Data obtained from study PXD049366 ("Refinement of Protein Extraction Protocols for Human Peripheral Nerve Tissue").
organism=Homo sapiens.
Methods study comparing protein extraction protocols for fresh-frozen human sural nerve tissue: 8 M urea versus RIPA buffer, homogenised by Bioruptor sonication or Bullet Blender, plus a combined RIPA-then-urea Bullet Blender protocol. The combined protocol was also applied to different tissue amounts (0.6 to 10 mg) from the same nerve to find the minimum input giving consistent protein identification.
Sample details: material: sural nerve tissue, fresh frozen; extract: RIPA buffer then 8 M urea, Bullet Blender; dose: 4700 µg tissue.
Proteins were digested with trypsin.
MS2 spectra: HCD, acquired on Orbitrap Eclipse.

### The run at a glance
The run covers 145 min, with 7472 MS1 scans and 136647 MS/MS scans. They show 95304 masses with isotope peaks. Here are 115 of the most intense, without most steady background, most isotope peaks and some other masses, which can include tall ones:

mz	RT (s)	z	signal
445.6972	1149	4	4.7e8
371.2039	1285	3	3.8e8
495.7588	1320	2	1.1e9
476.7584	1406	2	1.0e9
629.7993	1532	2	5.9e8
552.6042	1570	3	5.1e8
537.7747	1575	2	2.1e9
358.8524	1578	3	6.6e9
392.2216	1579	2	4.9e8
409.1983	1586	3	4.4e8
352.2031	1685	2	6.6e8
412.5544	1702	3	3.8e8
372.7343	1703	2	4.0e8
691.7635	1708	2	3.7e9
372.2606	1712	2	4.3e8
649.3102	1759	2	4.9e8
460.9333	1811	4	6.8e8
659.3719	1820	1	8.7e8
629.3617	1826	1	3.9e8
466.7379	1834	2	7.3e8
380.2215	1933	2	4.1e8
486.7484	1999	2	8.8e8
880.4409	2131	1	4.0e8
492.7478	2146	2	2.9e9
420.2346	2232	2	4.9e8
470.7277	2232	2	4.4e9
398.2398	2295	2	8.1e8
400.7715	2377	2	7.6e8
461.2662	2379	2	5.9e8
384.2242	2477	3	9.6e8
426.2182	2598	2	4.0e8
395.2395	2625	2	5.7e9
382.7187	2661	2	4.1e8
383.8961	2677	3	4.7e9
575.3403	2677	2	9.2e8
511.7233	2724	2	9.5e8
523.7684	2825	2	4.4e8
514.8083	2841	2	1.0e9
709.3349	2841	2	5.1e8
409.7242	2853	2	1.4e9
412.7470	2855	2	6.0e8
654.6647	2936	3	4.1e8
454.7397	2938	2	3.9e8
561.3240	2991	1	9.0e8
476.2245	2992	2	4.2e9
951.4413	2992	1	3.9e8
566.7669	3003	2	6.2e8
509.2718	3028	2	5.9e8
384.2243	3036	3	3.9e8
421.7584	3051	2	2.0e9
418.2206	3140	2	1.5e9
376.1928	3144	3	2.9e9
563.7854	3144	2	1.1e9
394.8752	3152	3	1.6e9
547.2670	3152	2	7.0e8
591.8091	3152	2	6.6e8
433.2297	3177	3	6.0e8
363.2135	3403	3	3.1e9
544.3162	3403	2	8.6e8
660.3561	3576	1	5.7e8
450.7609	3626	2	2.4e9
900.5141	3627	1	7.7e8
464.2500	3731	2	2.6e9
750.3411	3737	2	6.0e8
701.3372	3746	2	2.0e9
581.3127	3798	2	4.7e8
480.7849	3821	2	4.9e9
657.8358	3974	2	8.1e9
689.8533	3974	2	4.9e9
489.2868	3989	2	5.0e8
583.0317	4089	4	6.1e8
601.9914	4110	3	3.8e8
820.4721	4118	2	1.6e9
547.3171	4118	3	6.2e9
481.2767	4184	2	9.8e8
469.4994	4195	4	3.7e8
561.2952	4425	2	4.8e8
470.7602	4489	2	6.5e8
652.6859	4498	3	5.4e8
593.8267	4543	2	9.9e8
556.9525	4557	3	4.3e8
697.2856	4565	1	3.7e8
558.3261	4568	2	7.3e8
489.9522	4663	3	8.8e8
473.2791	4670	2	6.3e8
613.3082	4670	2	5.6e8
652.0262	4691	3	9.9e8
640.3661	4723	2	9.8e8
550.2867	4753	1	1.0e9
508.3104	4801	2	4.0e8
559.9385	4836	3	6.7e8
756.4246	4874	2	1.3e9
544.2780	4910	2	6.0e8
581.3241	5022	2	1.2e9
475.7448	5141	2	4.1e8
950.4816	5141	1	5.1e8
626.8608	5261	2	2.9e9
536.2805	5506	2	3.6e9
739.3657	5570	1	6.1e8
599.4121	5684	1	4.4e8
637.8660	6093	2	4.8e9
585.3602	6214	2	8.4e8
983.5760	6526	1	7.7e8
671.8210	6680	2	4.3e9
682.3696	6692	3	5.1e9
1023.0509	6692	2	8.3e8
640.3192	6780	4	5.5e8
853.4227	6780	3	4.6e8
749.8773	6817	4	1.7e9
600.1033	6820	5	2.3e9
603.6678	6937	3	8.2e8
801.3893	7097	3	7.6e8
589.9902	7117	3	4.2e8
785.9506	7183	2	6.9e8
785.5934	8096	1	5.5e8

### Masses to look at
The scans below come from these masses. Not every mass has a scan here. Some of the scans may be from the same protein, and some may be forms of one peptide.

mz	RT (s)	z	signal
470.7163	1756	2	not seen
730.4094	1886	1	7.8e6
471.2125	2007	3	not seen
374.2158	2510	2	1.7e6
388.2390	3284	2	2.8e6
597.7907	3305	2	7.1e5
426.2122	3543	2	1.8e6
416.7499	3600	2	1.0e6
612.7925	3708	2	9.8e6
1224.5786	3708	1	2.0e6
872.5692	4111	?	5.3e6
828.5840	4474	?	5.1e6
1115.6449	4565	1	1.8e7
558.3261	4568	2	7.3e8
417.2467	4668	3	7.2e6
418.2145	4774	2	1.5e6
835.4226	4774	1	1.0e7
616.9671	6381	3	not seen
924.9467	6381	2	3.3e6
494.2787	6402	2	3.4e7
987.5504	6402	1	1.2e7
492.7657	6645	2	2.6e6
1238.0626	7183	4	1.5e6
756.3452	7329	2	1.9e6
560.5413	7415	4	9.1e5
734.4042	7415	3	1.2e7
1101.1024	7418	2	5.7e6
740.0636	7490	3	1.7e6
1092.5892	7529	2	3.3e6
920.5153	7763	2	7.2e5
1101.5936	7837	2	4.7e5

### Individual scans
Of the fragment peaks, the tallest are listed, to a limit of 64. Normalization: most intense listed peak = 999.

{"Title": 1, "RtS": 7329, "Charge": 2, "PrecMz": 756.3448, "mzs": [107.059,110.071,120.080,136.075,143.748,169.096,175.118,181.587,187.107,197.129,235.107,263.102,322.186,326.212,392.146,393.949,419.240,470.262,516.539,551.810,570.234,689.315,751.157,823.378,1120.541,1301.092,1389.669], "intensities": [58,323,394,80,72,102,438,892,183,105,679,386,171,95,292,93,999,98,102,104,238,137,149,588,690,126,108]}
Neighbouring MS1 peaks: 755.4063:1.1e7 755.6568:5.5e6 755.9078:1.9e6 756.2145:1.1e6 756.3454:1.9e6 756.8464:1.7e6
Annotation:
* 120.08 = imm F
* 175.12 = y1
* 197.13 = int(PV)
* 235.11 = a2
* 263.10 = b2
* 322.19 = y2
* 392.15 = b3
* 419.24 = y3
* 570.23 = y4
* 689.32 = b6
* 823.38 = y7
* 1120.54 = y10
Putative peptide: DFEPSLGPVC(+47.98)PFR, fairly confident, 90%
Source protein: Decorin (DCN, P07585)

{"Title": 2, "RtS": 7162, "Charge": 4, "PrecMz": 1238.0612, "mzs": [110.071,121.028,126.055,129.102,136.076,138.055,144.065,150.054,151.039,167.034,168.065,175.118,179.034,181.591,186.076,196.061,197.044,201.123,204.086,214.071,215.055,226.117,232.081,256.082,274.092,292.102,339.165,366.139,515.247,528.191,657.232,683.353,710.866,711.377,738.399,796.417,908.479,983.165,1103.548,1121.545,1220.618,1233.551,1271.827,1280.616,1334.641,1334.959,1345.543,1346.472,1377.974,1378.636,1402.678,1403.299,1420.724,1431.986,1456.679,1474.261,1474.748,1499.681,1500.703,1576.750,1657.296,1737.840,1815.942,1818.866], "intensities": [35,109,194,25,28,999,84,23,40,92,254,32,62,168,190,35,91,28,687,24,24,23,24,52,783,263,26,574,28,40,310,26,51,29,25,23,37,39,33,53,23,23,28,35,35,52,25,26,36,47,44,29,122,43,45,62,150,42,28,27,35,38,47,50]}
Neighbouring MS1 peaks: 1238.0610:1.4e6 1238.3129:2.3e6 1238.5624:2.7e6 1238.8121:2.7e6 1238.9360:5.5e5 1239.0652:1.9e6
Annotation:
* 110.07 = imm H
* 129.10 = y1-H2O
* 138.06 = ox HexNAc fragment
* 144.07 = ox HexNAc fragment
* 168.07 = ox HexNAc-2H2O
* 186.08 = ox HexNAc-H2O
* 201.12 = int(SI)
* 204.09 = ox HexNAc
* 226.12 = int(PQ)
* 274.09 = ox NeuAc-H2O
* 292.10 = ox NeuAc
* 366.14 = ox HexHexNAc
* 515.25 = b5
* 528.19 = ox Hex2HexNAc
* 657.23 = ox HexHexNAcNeuAc
* 683.35 = y6
* 710.87 = y13++
* 711.38 = b7-H2O
* 796.42 = y7
* 908.48 = y17++
* 983.17 = Y1+++
* 1420.72 = y13
* 1474.26 = Y1++
* 1737.84 = Y4++
* 1815.94 = y17
* 1818.87 = Y5++
Putative peptide: IADTN(+2204.77)ITSIPQGLPPSLTELHLDGNK, fairly confident, 90%
Source protein: Decorin (DCN, P07585)

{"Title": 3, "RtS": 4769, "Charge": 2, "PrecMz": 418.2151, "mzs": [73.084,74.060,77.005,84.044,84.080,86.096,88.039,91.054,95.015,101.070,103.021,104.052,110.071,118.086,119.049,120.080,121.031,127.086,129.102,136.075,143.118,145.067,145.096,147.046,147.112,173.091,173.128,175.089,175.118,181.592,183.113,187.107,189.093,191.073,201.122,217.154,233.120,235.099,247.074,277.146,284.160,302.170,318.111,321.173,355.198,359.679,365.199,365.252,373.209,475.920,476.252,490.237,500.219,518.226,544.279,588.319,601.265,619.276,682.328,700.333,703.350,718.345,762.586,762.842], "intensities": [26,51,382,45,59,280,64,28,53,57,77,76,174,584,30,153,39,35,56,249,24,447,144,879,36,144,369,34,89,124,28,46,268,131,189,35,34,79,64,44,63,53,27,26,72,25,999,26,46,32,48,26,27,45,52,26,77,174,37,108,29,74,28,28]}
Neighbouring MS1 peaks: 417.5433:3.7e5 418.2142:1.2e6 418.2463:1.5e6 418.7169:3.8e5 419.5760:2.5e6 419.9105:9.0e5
Annotation:
* 74.06 = a1
* 88.04 = imm D
* 104.05 = imm M
* 118.09 = y1
* 173.13 = a2
* 183.11 = b2-H2O
* 201.12 = b2
* 217.15 = y2
* 284.16 = b3-H2O
* 302.17 = b3
* 318.11 = int(AMD)
* 355.20 = b4-H2O
* 373.21 = b4
* 601.27 = b6-H2O
* 619.28 = b6
* 700.33 = b7-H2O
* 718.35 = b7
Putative peptide: TVTAMDVV, confident, 98%
Source protein: Histone H4 (H4C1, P62805)

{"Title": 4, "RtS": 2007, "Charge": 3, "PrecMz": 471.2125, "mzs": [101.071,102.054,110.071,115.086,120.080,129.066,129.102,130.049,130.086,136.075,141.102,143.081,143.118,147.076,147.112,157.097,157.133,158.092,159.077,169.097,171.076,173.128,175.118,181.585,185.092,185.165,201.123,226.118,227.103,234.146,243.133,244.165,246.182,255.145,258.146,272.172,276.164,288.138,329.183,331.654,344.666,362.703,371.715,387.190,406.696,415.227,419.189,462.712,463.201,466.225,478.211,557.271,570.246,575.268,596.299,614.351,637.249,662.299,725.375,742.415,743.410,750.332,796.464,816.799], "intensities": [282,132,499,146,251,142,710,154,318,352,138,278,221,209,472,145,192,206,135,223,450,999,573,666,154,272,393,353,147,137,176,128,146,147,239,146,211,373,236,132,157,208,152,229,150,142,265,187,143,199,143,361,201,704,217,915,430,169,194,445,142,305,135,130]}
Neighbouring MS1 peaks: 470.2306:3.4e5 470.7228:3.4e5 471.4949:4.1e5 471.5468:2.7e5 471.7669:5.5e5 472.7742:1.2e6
Annotation:
* 102.05 = imm E
* 129.10 = y1-H2O
* 130.09 = y1-NH3
* 136.08 = imm Y
* 147.11 = y1
* 288.14 = y5++
* 331.65 = y6++
* 419.19 = b7++
* 478.21 = y4
* 575.27 = y5
* 637.25 = b5
* 662.30 = y6
* 750.33 = b6
Putative peptide: KYDDDISPSEDK, fairly confident, 90%
Source protein: Kinesin light chain 1 (KLC1, Q07866)

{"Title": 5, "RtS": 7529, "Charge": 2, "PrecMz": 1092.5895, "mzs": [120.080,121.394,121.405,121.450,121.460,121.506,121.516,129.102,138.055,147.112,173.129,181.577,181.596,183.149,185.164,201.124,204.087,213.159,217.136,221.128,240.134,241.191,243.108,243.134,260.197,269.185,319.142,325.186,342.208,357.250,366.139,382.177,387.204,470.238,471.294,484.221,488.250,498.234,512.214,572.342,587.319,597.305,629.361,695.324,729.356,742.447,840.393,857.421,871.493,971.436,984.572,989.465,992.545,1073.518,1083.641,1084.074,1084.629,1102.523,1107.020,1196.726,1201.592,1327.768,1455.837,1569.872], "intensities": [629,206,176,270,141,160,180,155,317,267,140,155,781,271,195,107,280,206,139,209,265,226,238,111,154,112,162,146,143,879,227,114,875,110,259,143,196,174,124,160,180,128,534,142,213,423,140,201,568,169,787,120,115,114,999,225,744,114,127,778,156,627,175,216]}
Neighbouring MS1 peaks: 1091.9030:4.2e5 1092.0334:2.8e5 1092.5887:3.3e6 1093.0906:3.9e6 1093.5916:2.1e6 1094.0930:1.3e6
Annotation:
* 120.08 = imm F
* 129.10 = y1-H2O
* 147.11 = y1
* 173.13 = a2
* 185.16 = int(IV-CO)
* 201.12 = b2
* 213.16 = int(IV)
* 243.11 = int(NQ)
* 243.13 = int(IE)
* 260.20 = y2
* 325.19 = int(NPL)
* 357.25 = y3
* 471.29 = y4
* 484.22 = b5-H2O
* 572.34 = y5
* 597.31 = b6-H2O
* 629.36 = y6
* 729.36 = b7
* 742.45 = y7
* 840.39 = b8-NH3
* 857.42 = b8
* 871.49 = y8
* 971.44 = b9-NH3
* 984.57 = y9
* 992.55 = y18++
* 1083.64 = y10
* 1084.07 = precursor-NH3++
* 1196.73 = y11
* 1327.77 = y12
* 1455.84 = y13
* 1569.87 = y14
Putative peptide: VTFN(-17.03)GLNQMIVIELGTNPLK, leaning, 70%; else anything else, doubtful, 30%
Source protein: Decorin (DCN, P07585), if the peptide is right

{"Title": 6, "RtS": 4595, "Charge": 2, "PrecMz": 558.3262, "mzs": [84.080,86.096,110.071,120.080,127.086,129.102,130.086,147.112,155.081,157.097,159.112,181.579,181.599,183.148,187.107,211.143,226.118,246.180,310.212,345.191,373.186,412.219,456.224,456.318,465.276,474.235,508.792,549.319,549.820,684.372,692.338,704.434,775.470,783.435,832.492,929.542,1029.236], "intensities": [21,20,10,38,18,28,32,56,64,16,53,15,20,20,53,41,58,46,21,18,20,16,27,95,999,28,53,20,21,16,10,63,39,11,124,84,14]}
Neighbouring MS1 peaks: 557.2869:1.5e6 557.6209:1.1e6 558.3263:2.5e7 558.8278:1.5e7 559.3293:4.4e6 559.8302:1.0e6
Annotation:
* 84.08 = imm K-NH3
* 86.10 = imm L/I
* 120.08 = imm F
* 127.09 = int(PG-CO)
* 129.10 = y1-H2O
* 130.09 = y1-NH3
* 147.11 = y1
* 155.08 = int(PG)
* 159.11 = a2
* 183.15 = int(PL-CO)
* 187.11 = b2
* 211.14 = int(PL)
* 226.12 = int(PGA)
* 246.18 = y2
* 310.21 = int(PLV)
* 373.19 = int(PGAF)
* 412.22 = b5
* 456.32 = y4
* 465.28 = y9++
* 474.24 = int(PGAFT)
* 508.79 = y10++
* 549.32 = precursor-H2O++
* 549.82 = precursor-H2O++ isotope
* 704.43 = y6
* 775.47 = y7
* 832.49 = y8
* 929.54 = y9
Putative peptide: VSPGAFTPLVK, confident, 99%
Source protein: Decorin (DCN, P07585)

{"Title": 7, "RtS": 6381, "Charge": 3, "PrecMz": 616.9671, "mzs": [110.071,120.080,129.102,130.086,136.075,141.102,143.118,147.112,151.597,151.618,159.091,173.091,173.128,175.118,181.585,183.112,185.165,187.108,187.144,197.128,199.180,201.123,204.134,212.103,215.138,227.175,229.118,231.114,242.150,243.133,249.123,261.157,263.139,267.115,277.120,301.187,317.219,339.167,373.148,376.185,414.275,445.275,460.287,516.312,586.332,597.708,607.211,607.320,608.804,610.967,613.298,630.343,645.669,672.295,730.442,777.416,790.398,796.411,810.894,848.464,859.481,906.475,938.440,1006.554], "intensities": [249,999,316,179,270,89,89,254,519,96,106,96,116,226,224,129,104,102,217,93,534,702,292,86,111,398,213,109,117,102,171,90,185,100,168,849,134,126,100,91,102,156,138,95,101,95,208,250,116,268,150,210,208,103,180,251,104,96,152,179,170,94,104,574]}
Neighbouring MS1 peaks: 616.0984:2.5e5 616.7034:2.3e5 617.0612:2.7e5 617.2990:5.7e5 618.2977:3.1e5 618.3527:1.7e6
Annotation:
* 120.08 = imm F
* 129.10 = y1-H2O
* 130.09 = y1-NH3
* 147.11 = y1
* 187.11 = y2-NH3
* 201.12 = a2
* 204.13 = y2
* 229.12 = b2
* 301.19 = y3
* 414.28 = y4
* 608.80 = y12-H2O++
* 610.97 = precursor-H2O+++
* 630.34 = y6
* 672.30 = b7
* 777.42 = y7
* 810.89 = y16++
Putative peptide: DLEEAGGLGTEFSELPGK, fairly confident, 90%
Source protein: Nestin (NES, P48681)

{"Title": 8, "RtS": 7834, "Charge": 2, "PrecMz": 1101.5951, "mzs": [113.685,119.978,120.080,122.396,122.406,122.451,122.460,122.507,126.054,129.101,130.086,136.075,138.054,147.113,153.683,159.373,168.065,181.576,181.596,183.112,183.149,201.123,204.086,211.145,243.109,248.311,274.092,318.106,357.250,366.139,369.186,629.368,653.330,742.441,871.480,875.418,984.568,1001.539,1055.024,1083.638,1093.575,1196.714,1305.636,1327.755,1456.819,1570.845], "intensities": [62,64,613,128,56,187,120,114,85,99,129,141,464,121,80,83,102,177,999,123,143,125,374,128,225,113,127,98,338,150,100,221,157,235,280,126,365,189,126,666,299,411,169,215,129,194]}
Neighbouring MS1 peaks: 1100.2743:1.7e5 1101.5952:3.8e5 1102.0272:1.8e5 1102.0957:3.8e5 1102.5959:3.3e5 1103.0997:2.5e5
Annotation:
* 120.08 = imm F
* 129.10 = y1-H2O
* 130.09 = y1-NH3
* 147.11 = y1
* 183.11 = b2-H2O
* 183.15 = int(PL-CO)
* 201.12 = b2
* 211.15 = int(PL)
* 357.25 = y3
* 629.37 = y6
* 742.44 = y7
* 871.48 = y8
* 875.42 = b8
* 984.57 = y9
* 1001.54 = y18++
* 1083.64 = y10
* 1196.71 = y11
* 1327.76 = y12
* 1456.82 = y13
* 1570.85 = y14
Putative peptide: VTFNGLNQ(+0.98)MIVIELGTNPLK, leaning, 75%; else VTFNGLN(+0.98)QMIVIELGTNPLK, doubtful, 20%
Source protein: Decorin (DCN, P07585)

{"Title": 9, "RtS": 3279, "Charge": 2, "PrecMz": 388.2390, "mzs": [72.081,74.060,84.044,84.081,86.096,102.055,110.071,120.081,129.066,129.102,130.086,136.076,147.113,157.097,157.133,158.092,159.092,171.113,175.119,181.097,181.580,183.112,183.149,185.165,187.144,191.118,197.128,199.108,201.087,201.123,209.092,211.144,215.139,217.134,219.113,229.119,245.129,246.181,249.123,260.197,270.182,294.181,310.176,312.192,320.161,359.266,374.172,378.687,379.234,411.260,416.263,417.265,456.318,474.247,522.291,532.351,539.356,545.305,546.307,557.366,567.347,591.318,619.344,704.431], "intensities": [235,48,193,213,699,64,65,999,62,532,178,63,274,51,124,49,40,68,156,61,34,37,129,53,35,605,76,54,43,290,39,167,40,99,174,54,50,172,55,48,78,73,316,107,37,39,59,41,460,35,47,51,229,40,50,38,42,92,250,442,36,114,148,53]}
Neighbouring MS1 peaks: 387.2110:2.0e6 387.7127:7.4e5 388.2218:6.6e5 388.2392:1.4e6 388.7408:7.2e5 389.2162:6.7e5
Compared with scan 6, the neutral mass is about 340.17 Da lighter. Recurring here: scan 6's y1, y2, y4 and y6.
Annotation:
* 72.08 = imm V
* 74.06 = imm T
* 84.08 = imm K-NH3
* 86.10 = imm L/I
* 120.08 = imm F
* 129.10 = y1-H2O
* 130.09 = y1-NH3
* 147.11 = y1
* 171.11 = int(TP-CO)
* 181.10 = int(TP-H2O)
* 183.15 = int(PL-CO)
* 191.12 = a2
* 199.11 = int(TP)
* 211.14 = int(PL)
* 219.11 = b2
* 246.18 = y2
* 249.12 = int(FT)
* 270.18 = y5-H2O++
* 294.18 = int(TPL-H2O)
* 312.19 = int(TPL)
* 320.16 = b3
* 359.27 = y3
* 379.23 = precursor-H2O++
* 411.26 = int(TPLV)
* 456.32 = y4
* 539.36 = y5-H2O
* 557.37 = y5
* 704.43 = y6
Putative peptide: AFTPLVK, confident, 99%
Source protein: Decorin (DCN, P07585)

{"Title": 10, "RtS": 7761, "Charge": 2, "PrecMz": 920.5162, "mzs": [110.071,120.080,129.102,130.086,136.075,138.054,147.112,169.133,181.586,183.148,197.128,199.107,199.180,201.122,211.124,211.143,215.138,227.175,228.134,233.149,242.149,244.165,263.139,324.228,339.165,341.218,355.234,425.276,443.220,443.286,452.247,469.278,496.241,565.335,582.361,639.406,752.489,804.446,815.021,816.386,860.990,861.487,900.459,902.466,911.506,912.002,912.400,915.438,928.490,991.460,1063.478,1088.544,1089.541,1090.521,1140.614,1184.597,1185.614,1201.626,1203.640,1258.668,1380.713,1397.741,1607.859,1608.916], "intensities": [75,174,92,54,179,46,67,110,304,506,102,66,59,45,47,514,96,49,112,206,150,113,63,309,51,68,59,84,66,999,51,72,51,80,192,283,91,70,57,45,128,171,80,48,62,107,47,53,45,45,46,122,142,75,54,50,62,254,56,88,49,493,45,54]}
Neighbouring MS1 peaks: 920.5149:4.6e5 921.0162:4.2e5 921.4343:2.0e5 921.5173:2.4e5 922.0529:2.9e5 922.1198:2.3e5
Annotation:
* 169.13 = int(PV-CO)
* 183.15 = int(LP-CO)
* 197.13 = int(PV)
* 199.18 = int(IL-CO)
* 201.12 = int(IS)
* 211.14 = int(LP)
* 215.14 = y2-H2O
* 227.18 = int(IL)
* 228.13 = int(LN)
* 233.15 = y2
* 242.15 = b3
* 324.23 = int(PLL)
* 341.22 = int(ILN)
* 355.23 = b4
* 425.28 = y4-H2O
* 443.29 = y4
* 452.25 = b5-NH3
* 469.28 = b5
* 565.34 = b6-NH3
* 582.36 = b6
* 639.41 = y6
* 752.49 = y7
* 911.51 = precursor-H2O++
* 912.00 = precursor-NH3++
* 1088.54 = b12
* 1089.54 = b12 isotope
* 1184.60 = b13-NH3
* 1201.63 = b13
* 1258.67 = y13
* 1380.71 = b15-NH3
* 1397.74 = b15
Putative peptide: GAILNISSGSGMLPVPLLT, fairly confident, 90%
Source protein: Very-long-chain 3-oxoacyl-CoA reductase (HSD17B12, Q53GQ0)

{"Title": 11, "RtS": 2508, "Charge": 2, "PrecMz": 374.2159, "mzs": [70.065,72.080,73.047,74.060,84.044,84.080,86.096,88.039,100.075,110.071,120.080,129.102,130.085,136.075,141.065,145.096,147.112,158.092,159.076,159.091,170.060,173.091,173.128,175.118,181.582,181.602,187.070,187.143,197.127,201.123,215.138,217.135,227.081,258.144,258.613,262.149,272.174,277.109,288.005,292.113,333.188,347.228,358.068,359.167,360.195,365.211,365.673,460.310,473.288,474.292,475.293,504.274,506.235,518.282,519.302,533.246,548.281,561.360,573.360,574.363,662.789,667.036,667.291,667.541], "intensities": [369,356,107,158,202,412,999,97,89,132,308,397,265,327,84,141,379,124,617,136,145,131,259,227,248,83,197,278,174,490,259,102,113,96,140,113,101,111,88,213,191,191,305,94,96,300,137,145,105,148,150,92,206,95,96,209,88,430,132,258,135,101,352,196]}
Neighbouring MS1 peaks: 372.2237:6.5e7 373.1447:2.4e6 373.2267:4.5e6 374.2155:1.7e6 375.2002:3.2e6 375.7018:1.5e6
Annotation:
* 74.06 = imm T
* 84.04 = imm E-H2O
* 84.08 = imm K-NH3
* 86.10 = imm L/I
* 129.10 = y1-H2O
* 130.09 = y1-NH3
* 147.11 = y1
* 159.08 = a2
* 187.07 = b2
* 272.17 = y5-H2O++
* 347.23 = y3
* 365.21 = precursor-H2O++
* 460.31 = y4
* 561.36 = y5
Putative peptide: EGTISIK, fairly confident, 85%; else anything else, doubtful, 15%
Source protein: Titin (TTN, Q8WZ42)

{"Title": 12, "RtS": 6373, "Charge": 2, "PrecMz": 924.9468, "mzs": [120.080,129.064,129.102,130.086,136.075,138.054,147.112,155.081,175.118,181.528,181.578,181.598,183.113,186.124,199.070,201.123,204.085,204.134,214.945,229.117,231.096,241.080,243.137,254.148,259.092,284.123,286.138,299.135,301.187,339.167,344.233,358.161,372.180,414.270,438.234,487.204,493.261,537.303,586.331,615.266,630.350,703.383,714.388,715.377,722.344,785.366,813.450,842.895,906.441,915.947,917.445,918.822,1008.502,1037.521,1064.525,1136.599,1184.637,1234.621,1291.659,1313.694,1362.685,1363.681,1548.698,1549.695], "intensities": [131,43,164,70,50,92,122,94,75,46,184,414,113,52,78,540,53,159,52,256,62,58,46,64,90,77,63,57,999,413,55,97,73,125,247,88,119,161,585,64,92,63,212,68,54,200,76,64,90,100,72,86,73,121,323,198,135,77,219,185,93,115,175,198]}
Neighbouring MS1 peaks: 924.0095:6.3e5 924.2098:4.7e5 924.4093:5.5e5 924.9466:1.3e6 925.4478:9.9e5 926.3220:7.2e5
Same neutral mass as scan 7, at another charge and at about the same time. Shared peaks include scan 7's b2, y1, y2, y3, y4 and y6.
Annotation:
* 120.08 = imm F
* 129.06 = int(AG)
* 129.10 = y1-H2O
* 130.09 = y1-NH3
* 147.11 = y1
* 155.08 = int(PG)
* 186.12 = y2-H2O
* 201.12 = a2
* 204.13 = y2
* 229.12 = b2
* 231.10 = int(TE)
* 241.08 = int(EE-H2O)
* 259.09 = int(EE)
* 301.19 = y3
* 358.16 = b3
* 414.27 = y4
* 487.20 = b4
* 615.27 = b6
* 630.35 = y6
* 785.37 = b8
* 906.44 = y8
* 915.95 = precursor-H2O++
* 1064.53 = y10
* 1234.62 = y12
* 1291.66 = y13
* 1362.69 = y14
* 1363.68 = y14 isotope
* 1548.70 = b15
* 1549.70 = b15 isotope
Putative peptide: DLEEAGGLGTEFSELPGK, confident, 99%
Source protein: Nestin (NES, P48681)

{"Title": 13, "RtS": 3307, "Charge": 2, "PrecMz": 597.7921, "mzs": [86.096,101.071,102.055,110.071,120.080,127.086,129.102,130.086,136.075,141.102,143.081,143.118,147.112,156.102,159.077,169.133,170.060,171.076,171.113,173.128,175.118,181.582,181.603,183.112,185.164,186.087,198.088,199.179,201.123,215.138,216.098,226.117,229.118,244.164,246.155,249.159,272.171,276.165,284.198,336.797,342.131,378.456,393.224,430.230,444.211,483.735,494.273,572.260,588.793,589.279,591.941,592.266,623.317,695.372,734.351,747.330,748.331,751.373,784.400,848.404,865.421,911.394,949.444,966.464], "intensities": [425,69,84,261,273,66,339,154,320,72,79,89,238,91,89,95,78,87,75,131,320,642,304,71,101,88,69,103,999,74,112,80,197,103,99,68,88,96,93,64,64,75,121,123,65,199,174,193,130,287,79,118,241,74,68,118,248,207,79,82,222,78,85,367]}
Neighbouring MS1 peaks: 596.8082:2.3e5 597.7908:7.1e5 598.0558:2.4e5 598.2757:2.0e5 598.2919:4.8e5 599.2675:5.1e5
Annotation:
* 86.10 = imm L/I
* 101.07 = imm Q
* 102.06 = imm E
* 120.08 = imm F
* 175.12 = y1
* 198.09 = int(TN-H2O)
* 201.12 = a2
* 215.14 = int(IT)
* 216.10 = int(TN)
* 229.12 = b2
* 246.16 = y2
* 393.22 = y3
* 444.21 = b4
* 483.74 = y8++
* 494.27 = y4
* 572.26 = b5
* 588.79 = precursor-H2O++
* 589.28 = precursor-NH3++
* 623.32 = y5
* 734.35 = y6-NH3
* 751.37 = y6
* 865.42 = y7
* 966.46 = y8
Putative peptide: DITNQETFAR, confident, 99%
Source protein: Ras-related protein Rab-5B (RAB5B, P61020)

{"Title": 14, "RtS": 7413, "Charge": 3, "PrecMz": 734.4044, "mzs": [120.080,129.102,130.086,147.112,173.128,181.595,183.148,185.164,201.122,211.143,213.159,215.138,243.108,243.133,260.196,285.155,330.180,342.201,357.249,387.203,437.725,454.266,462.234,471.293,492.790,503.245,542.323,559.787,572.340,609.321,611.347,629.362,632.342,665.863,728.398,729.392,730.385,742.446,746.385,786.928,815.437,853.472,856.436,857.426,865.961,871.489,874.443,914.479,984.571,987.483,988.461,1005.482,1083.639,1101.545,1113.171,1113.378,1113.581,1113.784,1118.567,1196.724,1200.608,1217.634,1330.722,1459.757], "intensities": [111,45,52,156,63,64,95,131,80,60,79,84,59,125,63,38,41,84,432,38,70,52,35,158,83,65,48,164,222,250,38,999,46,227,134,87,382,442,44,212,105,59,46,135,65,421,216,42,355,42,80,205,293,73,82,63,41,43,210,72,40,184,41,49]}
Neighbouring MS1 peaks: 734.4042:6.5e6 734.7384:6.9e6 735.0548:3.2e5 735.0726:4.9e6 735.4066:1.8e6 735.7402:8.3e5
Annotation:
* 120.08 = imm F
* 129.10 = y1-H2O
* 130.09 = y1-NH3
* 147.11 = y1
* 173.13 = a2
* 183.15 = int(PL-CO)
* 185.16 = int(IV-CO)
* 201.12 = b2
* 211.14 = int(PL)
* 213.16 = int(IV)
* 215.14 = int(IE-CO)
* 243.11 = int(NQ)
* 243.13 = int(IE)
* 260.20 = y2
* 285.16 = int(NGL)
* 330.18 = b3-H2O
* 342.20 = int(VIE)
* 357.25 = y3
* 454.27 = y4-NH3
* 462.23 = b4
* 471.29 = y4
* 492.79 = y9++
* 542.32 = y10++
* 572.34 = y5
* 611.35 = y6-H2O
* 629.36 = y6
* 632.34 = b6
* 728.40 = precursor-H2O+++
* 742.45 = y7
* 746.39 = b7
* 853.47 = y8-H2O
* 856.44 = b8-H2O
* 871.49 = y8
* 874.44 = b8
* 984.57 = y9
* 988.46 = b9-NH3
* 1005.48 = b9
* 1083.64 = y10
* 1101.55 = b10-NH3
* 1118.57 = b10
* 1196.72 = y11
* 1200.61 = b11-NH3
* 1217.63 = b11
* 1330.72 = b12
* 1459.76 = b13
Putative peptide: VTFNGLNQMIVIELGTNPLK, confident, 99%
Source protein: Decorin (DCN, P07585)

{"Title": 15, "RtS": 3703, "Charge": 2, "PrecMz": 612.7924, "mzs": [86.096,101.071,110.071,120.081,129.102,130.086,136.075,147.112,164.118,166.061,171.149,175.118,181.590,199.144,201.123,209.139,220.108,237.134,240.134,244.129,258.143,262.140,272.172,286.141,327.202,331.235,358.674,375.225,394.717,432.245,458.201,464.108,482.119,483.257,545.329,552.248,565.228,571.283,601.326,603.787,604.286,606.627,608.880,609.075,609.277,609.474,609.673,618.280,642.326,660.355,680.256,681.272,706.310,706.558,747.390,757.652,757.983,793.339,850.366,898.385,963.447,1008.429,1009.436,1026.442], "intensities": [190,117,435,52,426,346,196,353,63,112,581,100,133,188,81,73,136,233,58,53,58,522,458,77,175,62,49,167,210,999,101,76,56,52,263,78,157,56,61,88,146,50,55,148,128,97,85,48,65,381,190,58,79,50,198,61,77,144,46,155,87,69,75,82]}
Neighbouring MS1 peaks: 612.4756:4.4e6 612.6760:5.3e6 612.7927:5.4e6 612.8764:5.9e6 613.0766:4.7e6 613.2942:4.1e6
Annotation:
* 86.10 = imm L/I
* 101.07 = imm Q
* 129.10 = y1-H2O
* 130.09 = y1-NH3
* 147.11 = y1
* 171.15 = a2
* 199.14 = b2
* 244.13 = y2-H2O
* 262.14 = y2
* 286.14 = int(DLG)
* 327.20 = b3
* 375.23 = y3
* 432.25 = y4
* 482.12 = int(QC(+47.98)SD)
* 545.33 = y5
* 565.23 = b5
* 603.79 = precursor-H2O++
* 604.29 = precursor-NH3++
* 660.36 = y6
* 680.26 = b6
* 747.39 = y7
* 793.34 = b7
* 850.37 = b8
* 898.39 = y8
* 963.45 = b9
* 1008.43 = y9-H2O
* 1009.44 = y9-H2O isotope
* 1026.44 = y9
Putative peptide: VVQC(+47.98)SDLGLDK, fairly confident, 90%
Source protein: Decorin (DCN, P07585)

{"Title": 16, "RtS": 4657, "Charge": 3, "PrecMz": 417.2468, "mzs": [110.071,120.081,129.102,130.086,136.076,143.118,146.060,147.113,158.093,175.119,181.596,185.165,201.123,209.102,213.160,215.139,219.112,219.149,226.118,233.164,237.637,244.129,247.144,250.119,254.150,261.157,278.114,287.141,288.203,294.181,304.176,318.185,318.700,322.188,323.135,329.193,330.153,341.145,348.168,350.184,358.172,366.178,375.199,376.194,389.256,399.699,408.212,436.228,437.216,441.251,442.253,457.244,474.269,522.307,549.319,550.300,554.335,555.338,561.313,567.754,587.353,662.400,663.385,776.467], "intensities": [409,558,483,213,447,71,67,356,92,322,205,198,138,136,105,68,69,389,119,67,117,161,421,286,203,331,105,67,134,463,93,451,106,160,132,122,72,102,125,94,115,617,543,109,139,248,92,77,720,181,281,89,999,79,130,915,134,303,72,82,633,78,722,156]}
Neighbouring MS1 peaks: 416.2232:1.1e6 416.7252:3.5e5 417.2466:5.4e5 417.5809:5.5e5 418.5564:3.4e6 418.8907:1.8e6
Annotation:
* 110.07 = imm H
* 129.10 = y1-H2O
* 130.09 = y1-NH3
* 147.11 = y1
* 185.17 = int(LV-CO)
* 201.12 = a2
* 209.10 = int(HA)
* 213.16 = int(LV)
* 219.11 = b4++
* 237.64 = y4++
* 244.13 = y2-NH3
* 261.16 = y2
* 294.18 = y5++
* 322.19 = int(LHA)
* 348.17 = b3-H2O
* 358.17 = y3-NH3
* 366.18 = b3
* 375.20 = y3
* 437.22 = b4
* 457.24 = y4-NH3
* 474.27 = y4
* 522.31 = a5
* 550.30 = b5
* 587.35 = y5
* 663.39 = b6
* 776.47 = b7
Putative peptide: N(+0.98)LHALILVNNK, confident, 98%
Source protein: Decorin (DCN, P07585)

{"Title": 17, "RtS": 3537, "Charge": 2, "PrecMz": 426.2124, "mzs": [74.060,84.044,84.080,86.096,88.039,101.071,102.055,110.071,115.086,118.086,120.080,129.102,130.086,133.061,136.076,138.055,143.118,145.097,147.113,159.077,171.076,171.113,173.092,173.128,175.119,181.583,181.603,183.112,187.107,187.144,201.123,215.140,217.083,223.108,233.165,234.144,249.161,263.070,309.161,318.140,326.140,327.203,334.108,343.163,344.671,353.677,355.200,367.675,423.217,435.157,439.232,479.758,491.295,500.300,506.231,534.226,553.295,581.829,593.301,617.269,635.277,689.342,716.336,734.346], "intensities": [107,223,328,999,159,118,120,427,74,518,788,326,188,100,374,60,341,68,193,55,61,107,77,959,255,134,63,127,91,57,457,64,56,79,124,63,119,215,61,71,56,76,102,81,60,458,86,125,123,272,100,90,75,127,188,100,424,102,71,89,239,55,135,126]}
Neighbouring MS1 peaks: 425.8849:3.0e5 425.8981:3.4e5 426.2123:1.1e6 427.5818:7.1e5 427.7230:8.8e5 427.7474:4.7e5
Annotation:
* 74.06 = a1
* 88.04 = imm D
* 118.09 = y1
* 173.13 = a2
* 183.11 = b2-H2O
* 201.12 = b2
* 334.11 = int(AM(+15.99)D)
* 355.20 = b4-H2O
* 435.16 = int(TAM(+15.99)D)
* 617.27 = b6-H2O
* 635.28 = b6
* 716.34 = b7-H2O
* 734.35 = b7
Putative peptide: TVTAM(+15.99)DVV, tentative, 40%; else anything else, tentative, 60%
Source protein: Histone H4 (H4C1, P62805), if the peptide is right

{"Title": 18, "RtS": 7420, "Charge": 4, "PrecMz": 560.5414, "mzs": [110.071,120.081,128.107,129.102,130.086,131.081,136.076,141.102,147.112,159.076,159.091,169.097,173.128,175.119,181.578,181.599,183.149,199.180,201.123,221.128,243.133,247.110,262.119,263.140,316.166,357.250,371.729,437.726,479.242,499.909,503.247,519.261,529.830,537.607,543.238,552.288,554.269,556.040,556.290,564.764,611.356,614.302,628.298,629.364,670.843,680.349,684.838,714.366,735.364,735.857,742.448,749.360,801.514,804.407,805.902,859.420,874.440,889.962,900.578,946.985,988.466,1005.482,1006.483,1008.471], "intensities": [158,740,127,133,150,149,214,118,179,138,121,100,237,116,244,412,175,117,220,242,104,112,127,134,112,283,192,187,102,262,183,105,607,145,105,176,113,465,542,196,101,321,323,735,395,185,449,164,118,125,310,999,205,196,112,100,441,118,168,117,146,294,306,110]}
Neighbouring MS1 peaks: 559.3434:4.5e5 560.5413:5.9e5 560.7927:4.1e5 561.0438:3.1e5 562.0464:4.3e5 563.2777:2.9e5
Annotation:
* 120.08 = imm F
* 129.10 = y1-H2O
* 130.09 = y1-NH3
* 147.11 = y1
* 173.13 = a2
* 201.12 = b2
* 357.25 = y3
* 371.73 = y7++
* 503.25 = y9-NH3++
* 519.26 = b5
* 552.29 = y10-H2O++
* 556.04 = precursor-H2O++++
* 556.29 = precursor-NH3++++
* 611.36 = y6-H2O
* 629.36 = y6
* 742.45 = y7
* 804.41 = y14++
* 874.44 = b8
* 988.47 = b9-NH3
* 1005.48 = b9
* 1006.48 = b9 isotope
Putative peptide: VTFNGLNQMIVIELGTNPLK with a calcium ion in place of two protons (+37.947 Da); the site is not settled, tentative, 40%; else anything else, tentative, 60%
Source protein: Decorin (DCN, P07585), if the peptide is right

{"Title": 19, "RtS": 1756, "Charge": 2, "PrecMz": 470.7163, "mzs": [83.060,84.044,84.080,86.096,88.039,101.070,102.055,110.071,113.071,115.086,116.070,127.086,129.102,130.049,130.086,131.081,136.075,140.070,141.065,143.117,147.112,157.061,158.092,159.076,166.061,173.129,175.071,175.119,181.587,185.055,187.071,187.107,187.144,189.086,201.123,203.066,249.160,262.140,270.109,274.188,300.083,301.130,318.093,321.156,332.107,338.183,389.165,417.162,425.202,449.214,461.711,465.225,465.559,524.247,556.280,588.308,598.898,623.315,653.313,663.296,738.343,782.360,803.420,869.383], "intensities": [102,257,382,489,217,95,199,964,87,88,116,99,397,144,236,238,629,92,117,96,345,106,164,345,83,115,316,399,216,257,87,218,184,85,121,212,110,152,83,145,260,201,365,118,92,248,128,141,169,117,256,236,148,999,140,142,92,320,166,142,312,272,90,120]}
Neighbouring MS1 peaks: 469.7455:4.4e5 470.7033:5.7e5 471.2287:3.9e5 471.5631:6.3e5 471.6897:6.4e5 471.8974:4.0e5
Annotation:
* 84.04 = imm E-H2O
* 84.08 = imm K-NH3
* 86.10 = imm L/I
* 88.04 = imm D
* 102.06 = imm E
* 129.10 = y1-H2O
* 130.09 = y1-NH3
* 131.08 = a2
* 136.08 = imm Y
* 141.07 = b2-H2O
* 147.11 = y1
* 159.08 = b2
* 262.14 = y2
* 270.11 = b3-H2O
* 332.11 = int(SED)
* 425.20 = y3
* 461.71 = precursor-H2O++
* 653.31 = y5
* 782.36 = y6
* 869.38 = y7
Putative peptide: ASEDIYDK, confident, 99%
Source protein: Very-long-chain 3-oxoacyl-CoA reductase (HSD17B12, Q53GQ0)

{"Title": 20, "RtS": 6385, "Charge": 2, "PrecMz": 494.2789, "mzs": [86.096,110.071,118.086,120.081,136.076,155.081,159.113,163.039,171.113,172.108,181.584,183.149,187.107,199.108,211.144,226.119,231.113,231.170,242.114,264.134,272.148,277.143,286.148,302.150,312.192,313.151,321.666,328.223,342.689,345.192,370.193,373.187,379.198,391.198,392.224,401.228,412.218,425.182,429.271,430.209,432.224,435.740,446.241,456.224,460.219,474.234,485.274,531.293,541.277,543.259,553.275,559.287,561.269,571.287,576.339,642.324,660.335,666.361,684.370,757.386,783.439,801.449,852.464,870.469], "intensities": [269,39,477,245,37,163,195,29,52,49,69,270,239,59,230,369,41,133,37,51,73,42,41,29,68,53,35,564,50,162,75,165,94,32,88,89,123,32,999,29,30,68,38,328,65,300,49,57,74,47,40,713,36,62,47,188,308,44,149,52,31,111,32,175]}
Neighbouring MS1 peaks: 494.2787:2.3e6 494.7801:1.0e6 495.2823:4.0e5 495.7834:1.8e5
Relative to scan 6, this peptide measures about 128.09 Da lighter. The peaks in common include scan 6's b2 and b5. Moved by the same mass: that scan's y2 to 118.09 (y1 here), y4 to 328.22 (y3 here), y6 to 576.34 (y5 here), y9 to 801.45 (y8 here).
Annotation:
* 86.10 = imm L/I
* 118.09 = y1
* 120.08 = imm F
* 155.08 = int(PG)
* 159.11 = a2
* 171.11 = int(TP-CO)
* 183.15 = int(PL-CO)
* 187.11 = b2
* 199.11 = int(TP)
* 211.14 = int(PL)
* 226.12 = int(PGA)
* 231.17 = y2
* 242.11 = int(SPG)
* 312.19 = int(TPL)
* 313.15 = int(SPGA)
* 328.22 = y3
* 373.19 = int(PGAF)
* 412.22 = b5
* 429.27 = y4
* 474.23 = int(PGAFT)
* 485.27 = precursor-H2O++
* 531.29 = a6
* 541.28 = b6-H2O
* 559.29 = b6
* 571.29 = int(PGAFTP)
* 576.34 = y5
* 642.32 = b7-H2O
* 660.34 = b7
* 757.39 = b8
* 783.44 = y8-H2O
* 801.45 = y8
* 852.46 = b9-H2O
* 870.47 = b9
Putative peptide: VSPGAFTPLV, confident, 99%
Source protein: Decorin (DCN, P07585)

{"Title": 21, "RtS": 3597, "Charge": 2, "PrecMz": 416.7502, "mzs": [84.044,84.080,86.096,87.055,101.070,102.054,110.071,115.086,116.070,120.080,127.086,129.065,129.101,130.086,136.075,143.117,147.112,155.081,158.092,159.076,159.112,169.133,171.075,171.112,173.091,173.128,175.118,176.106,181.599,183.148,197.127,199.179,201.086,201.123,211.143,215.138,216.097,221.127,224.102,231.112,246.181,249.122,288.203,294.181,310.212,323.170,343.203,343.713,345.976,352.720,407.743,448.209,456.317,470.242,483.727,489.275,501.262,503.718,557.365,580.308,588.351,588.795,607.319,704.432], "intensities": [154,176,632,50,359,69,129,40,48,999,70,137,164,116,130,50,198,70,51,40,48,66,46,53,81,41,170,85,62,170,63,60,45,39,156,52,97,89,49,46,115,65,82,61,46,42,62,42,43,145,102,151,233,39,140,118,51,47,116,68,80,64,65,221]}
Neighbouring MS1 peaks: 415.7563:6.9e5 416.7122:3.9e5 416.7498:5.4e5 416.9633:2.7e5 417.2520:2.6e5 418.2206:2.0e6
Against scan 9, this peptide measures about 57.02 Da heavier. Recurring here: that scan's y1, y2, y4, y5 and y6.
Annotation:
* 84.08 = imm K-NH3
* 86.10 = imm L/I
* 101.07 = a2
* 120.08 = imm F
* 129.07 = b2
* 129.10 = y1-H2O
* 130.09 = y1-NH3
* 147.11 = y1
* 183.15 = int(PL-CO)
* 211.14 = int(PL)
* 221.13 = int(FT-CO)
* 231.11 = int(FT-H2O)
* 246.18 = y2
* 249.12 = int(FT)
* 310.21 = int(PLV)
* 343.71 = y6-H2O++
* 352.72 = y6++
* 407.74 = precursor-H2O++
* 456.32 = y4
* 557.37 = y5
* 704.43 = y6
Putative peptide: GAFTPLVK, confident, 98%
Source protein: Decorin (DCN, P07585)

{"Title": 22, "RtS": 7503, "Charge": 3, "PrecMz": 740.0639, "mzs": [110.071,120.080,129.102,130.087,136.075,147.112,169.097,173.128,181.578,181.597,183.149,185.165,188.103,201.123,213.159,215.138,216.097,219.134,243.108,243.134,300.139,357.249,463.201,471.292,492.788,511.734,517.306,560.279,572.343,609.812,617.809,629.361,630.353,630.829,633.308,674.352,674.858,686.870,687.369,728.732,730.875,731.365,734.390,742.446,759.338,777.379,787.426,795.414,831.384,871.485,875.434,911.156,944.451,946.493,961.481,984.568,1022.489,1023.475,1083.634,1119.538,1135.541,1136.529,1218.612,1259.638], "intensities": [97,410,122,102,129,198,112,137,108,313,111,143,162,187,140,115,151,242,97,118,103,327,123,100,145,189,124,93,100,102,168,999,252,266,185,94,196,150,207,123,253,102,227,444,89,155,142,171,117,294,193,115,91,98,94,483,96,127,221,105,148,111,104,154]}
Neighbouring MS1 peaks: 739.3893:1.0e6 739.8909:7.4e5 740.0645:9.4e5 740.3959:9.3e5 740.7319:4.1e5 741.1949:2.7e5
Compared with scan 14, this peptide measures about 16.98 Da heavier. The peaks in common include that scan's y4, y5, y6, y7, y8, y9, y9++ and y10. Shifted by that mass: scan 14's b10 to 1135.54.
Annotation:
* 120.08 = imm F
* 129.10 = y1-H2O
* 130.09 = y1-NH3
* 147.11 = y1
* 173.13 = a2
* 185.17 = int(IV-CO)
* 188.10 = int(TN-CO)
* 201.12 = b2
* 213.16 = int(IV)
* 215.14 = int(IE-CO)
* 216.10 = int(TN)
* 243.11 = int(NQ)
* 243.13 = int(IE)
* 357.25 = y3
* 471.29 = y4
* 492.79 = y9++
* 572.34 = y5
* 629.36 = y6
* 734.39 = precursor-NH3+++
* 742.45 = y7
* 871.49 = y8
* 984.57 = y9
* 1083.63 = y10
* 1135.54 = b10
Putative peptide: VTFN(+0.98)GLNQM(+15.99)IVIELGTNPLK, leaning, 80%; else VTFNGLN(+0.98)QM(+15.99)IVIELGTNPLK, doubtful, 10%; else VTFNGLNQ(+0.98)M(+15.99)IVIELGTNPLK, doubtful, 5%
Source protein: Decorin (DCN, P07585)

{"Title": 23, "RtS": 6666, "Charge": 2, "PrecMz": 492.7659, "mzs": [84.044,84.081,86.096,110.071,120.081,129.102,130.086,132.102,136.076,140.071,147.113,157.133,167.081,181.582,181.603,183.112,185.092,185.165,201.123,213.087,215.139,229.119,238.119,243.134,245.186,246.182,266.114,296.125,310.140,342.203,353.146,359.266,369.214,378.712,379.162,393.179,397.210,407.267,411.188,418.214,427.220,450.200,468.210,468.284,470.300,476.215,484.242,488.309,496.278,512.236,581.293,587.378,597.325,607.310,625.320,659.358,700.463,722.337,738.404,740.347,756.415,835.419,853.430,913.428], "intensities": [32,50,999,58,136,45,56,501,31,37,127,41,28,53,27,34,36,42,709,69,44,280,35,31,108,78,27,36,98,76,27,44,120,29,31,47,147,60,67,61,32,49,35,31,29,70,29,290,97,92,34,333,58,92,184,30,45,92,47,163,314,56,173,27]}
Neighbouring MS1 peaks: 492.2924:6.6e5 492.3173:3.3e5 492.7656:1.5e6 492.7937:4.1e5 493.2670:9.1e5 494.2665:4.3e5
Annotation:
* 86.10 = imm L/I
* 132.10 = y1
* 185.09 = int(PD-CO)
* 201.12 = a2
* 213.09 = int(PD)
* 215.14 = int(TL)
* 229.12 = b2
* 245.19 = y2
* 310.14 = int(PPD)
* 411.19 = int(PPDT)
* 512.24 = int(PPDTT)
* 625.32 = int(PPDTTL)
* 659.36 = y6
* 722.34 = b7-H2O
* 738.40 = y7-H2O
* 740.35 = b7
* 756.42 = y7
* 835.42 = b8-H2O
* 853.43 = b8
Putative peptide: DLPPDTTLL, fairly confident, 95%
Source protein: Decorin (DCN, P07585)

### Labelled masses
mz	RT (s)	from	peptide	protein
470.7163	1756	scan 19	ASEDIYDK	HSD17B12
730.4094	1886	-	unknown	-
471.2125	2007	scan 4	KYDDDISPSEDK	KLC1
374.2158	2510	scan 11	EGTISIK	TTN
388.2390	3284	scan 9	AFTPLVK	DCN
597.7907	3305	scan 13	DITNQETFAR	RAB5B
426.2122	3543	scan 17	TVTAM(+15.99)DVV (only a guess)	H4C1, if the peptide is right
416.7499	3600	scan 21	GAFTPLVK	DCN
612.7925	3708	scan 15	VVQC(+47.98)SDLGLDK	DCN
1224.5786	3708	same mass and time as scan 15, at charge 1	VVQC(+47.98)SDLGLDK	DCN
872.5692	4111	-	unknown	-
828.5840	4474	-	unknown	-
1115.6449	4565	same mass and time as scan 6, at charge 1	VSPGAFTPLVK	DCN
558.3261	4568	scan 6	VSPGAFTPLVK	DCN
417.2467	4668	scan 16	N(+0.98)LHALILVNNK	DCN
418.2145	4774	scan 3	TVTAMDVV	H4C1
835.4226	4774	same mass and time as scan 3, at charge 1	TVTAMDVV	H4C1
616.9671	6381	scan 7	DLEEAGGLGTEFSELPGK	NES
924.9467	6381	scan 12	DLEEAGGLGTEFSELPGK	NES
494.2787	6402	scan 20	VSPGAFTPLV	DCN
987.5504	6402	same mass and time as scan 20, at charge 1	VSPGAFTPLV	DCN
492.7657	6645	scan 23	DLPPDTTLL	DCN
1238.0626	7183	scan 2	IADTN(+2204.77)ITSIPQGLPPSLTELHLDGNK	DCN
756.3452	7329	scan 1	DFEPSLGPVC(+47.98)PFR	DCN
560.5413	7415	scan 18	VTFNGLNQMIVIELGTNPLK, carrying a calcium ion in place of two protons (+37.947 Da) at an undetermined site (only a guess)	DCN, if the peptide is right
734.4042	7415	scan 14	VTFNGLNQMIVIELGTNPLK	DCN
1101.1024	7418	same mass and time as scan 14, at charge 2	VTFNGLNQMIVIELGTNPLK	DCN
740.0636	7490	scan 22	VTFN(+0.98)GLNQM(+15.99)IVIELGTNPLK (site uncertain)	DCN
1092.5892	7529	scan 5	VTFN(-17.03)GLNQMIVIELGTNPLK (uncertain)	DCN, if the peptide is right
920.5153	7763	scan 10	GAILNISSGSGMLPVPLLT	HSD17B12
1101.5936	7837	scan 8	VTFNGLNQ(+0.98)MIVIELGTNPLK (site uncertain)	DCN

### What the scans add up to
- Scans 1, 2, 6, 8, 9, 14, 15, 16, 20, 21, 22 and 23: 10 peptides of Decorin (DCN, P07585). These scans cover residues 45-57, 64-74, 78-86, 106-116, 120-130, 168-187 and 207-232 of its 359 residues. Scans 5 and 18 may belong here too.
- Scans 10 and 19: 2 peptides of Very-long-chain 3-oxoacyl-CoA reductase (HSD17B12, Q53GQ0). These scans cover residues 110-117 and 182-200 of its 312 residues.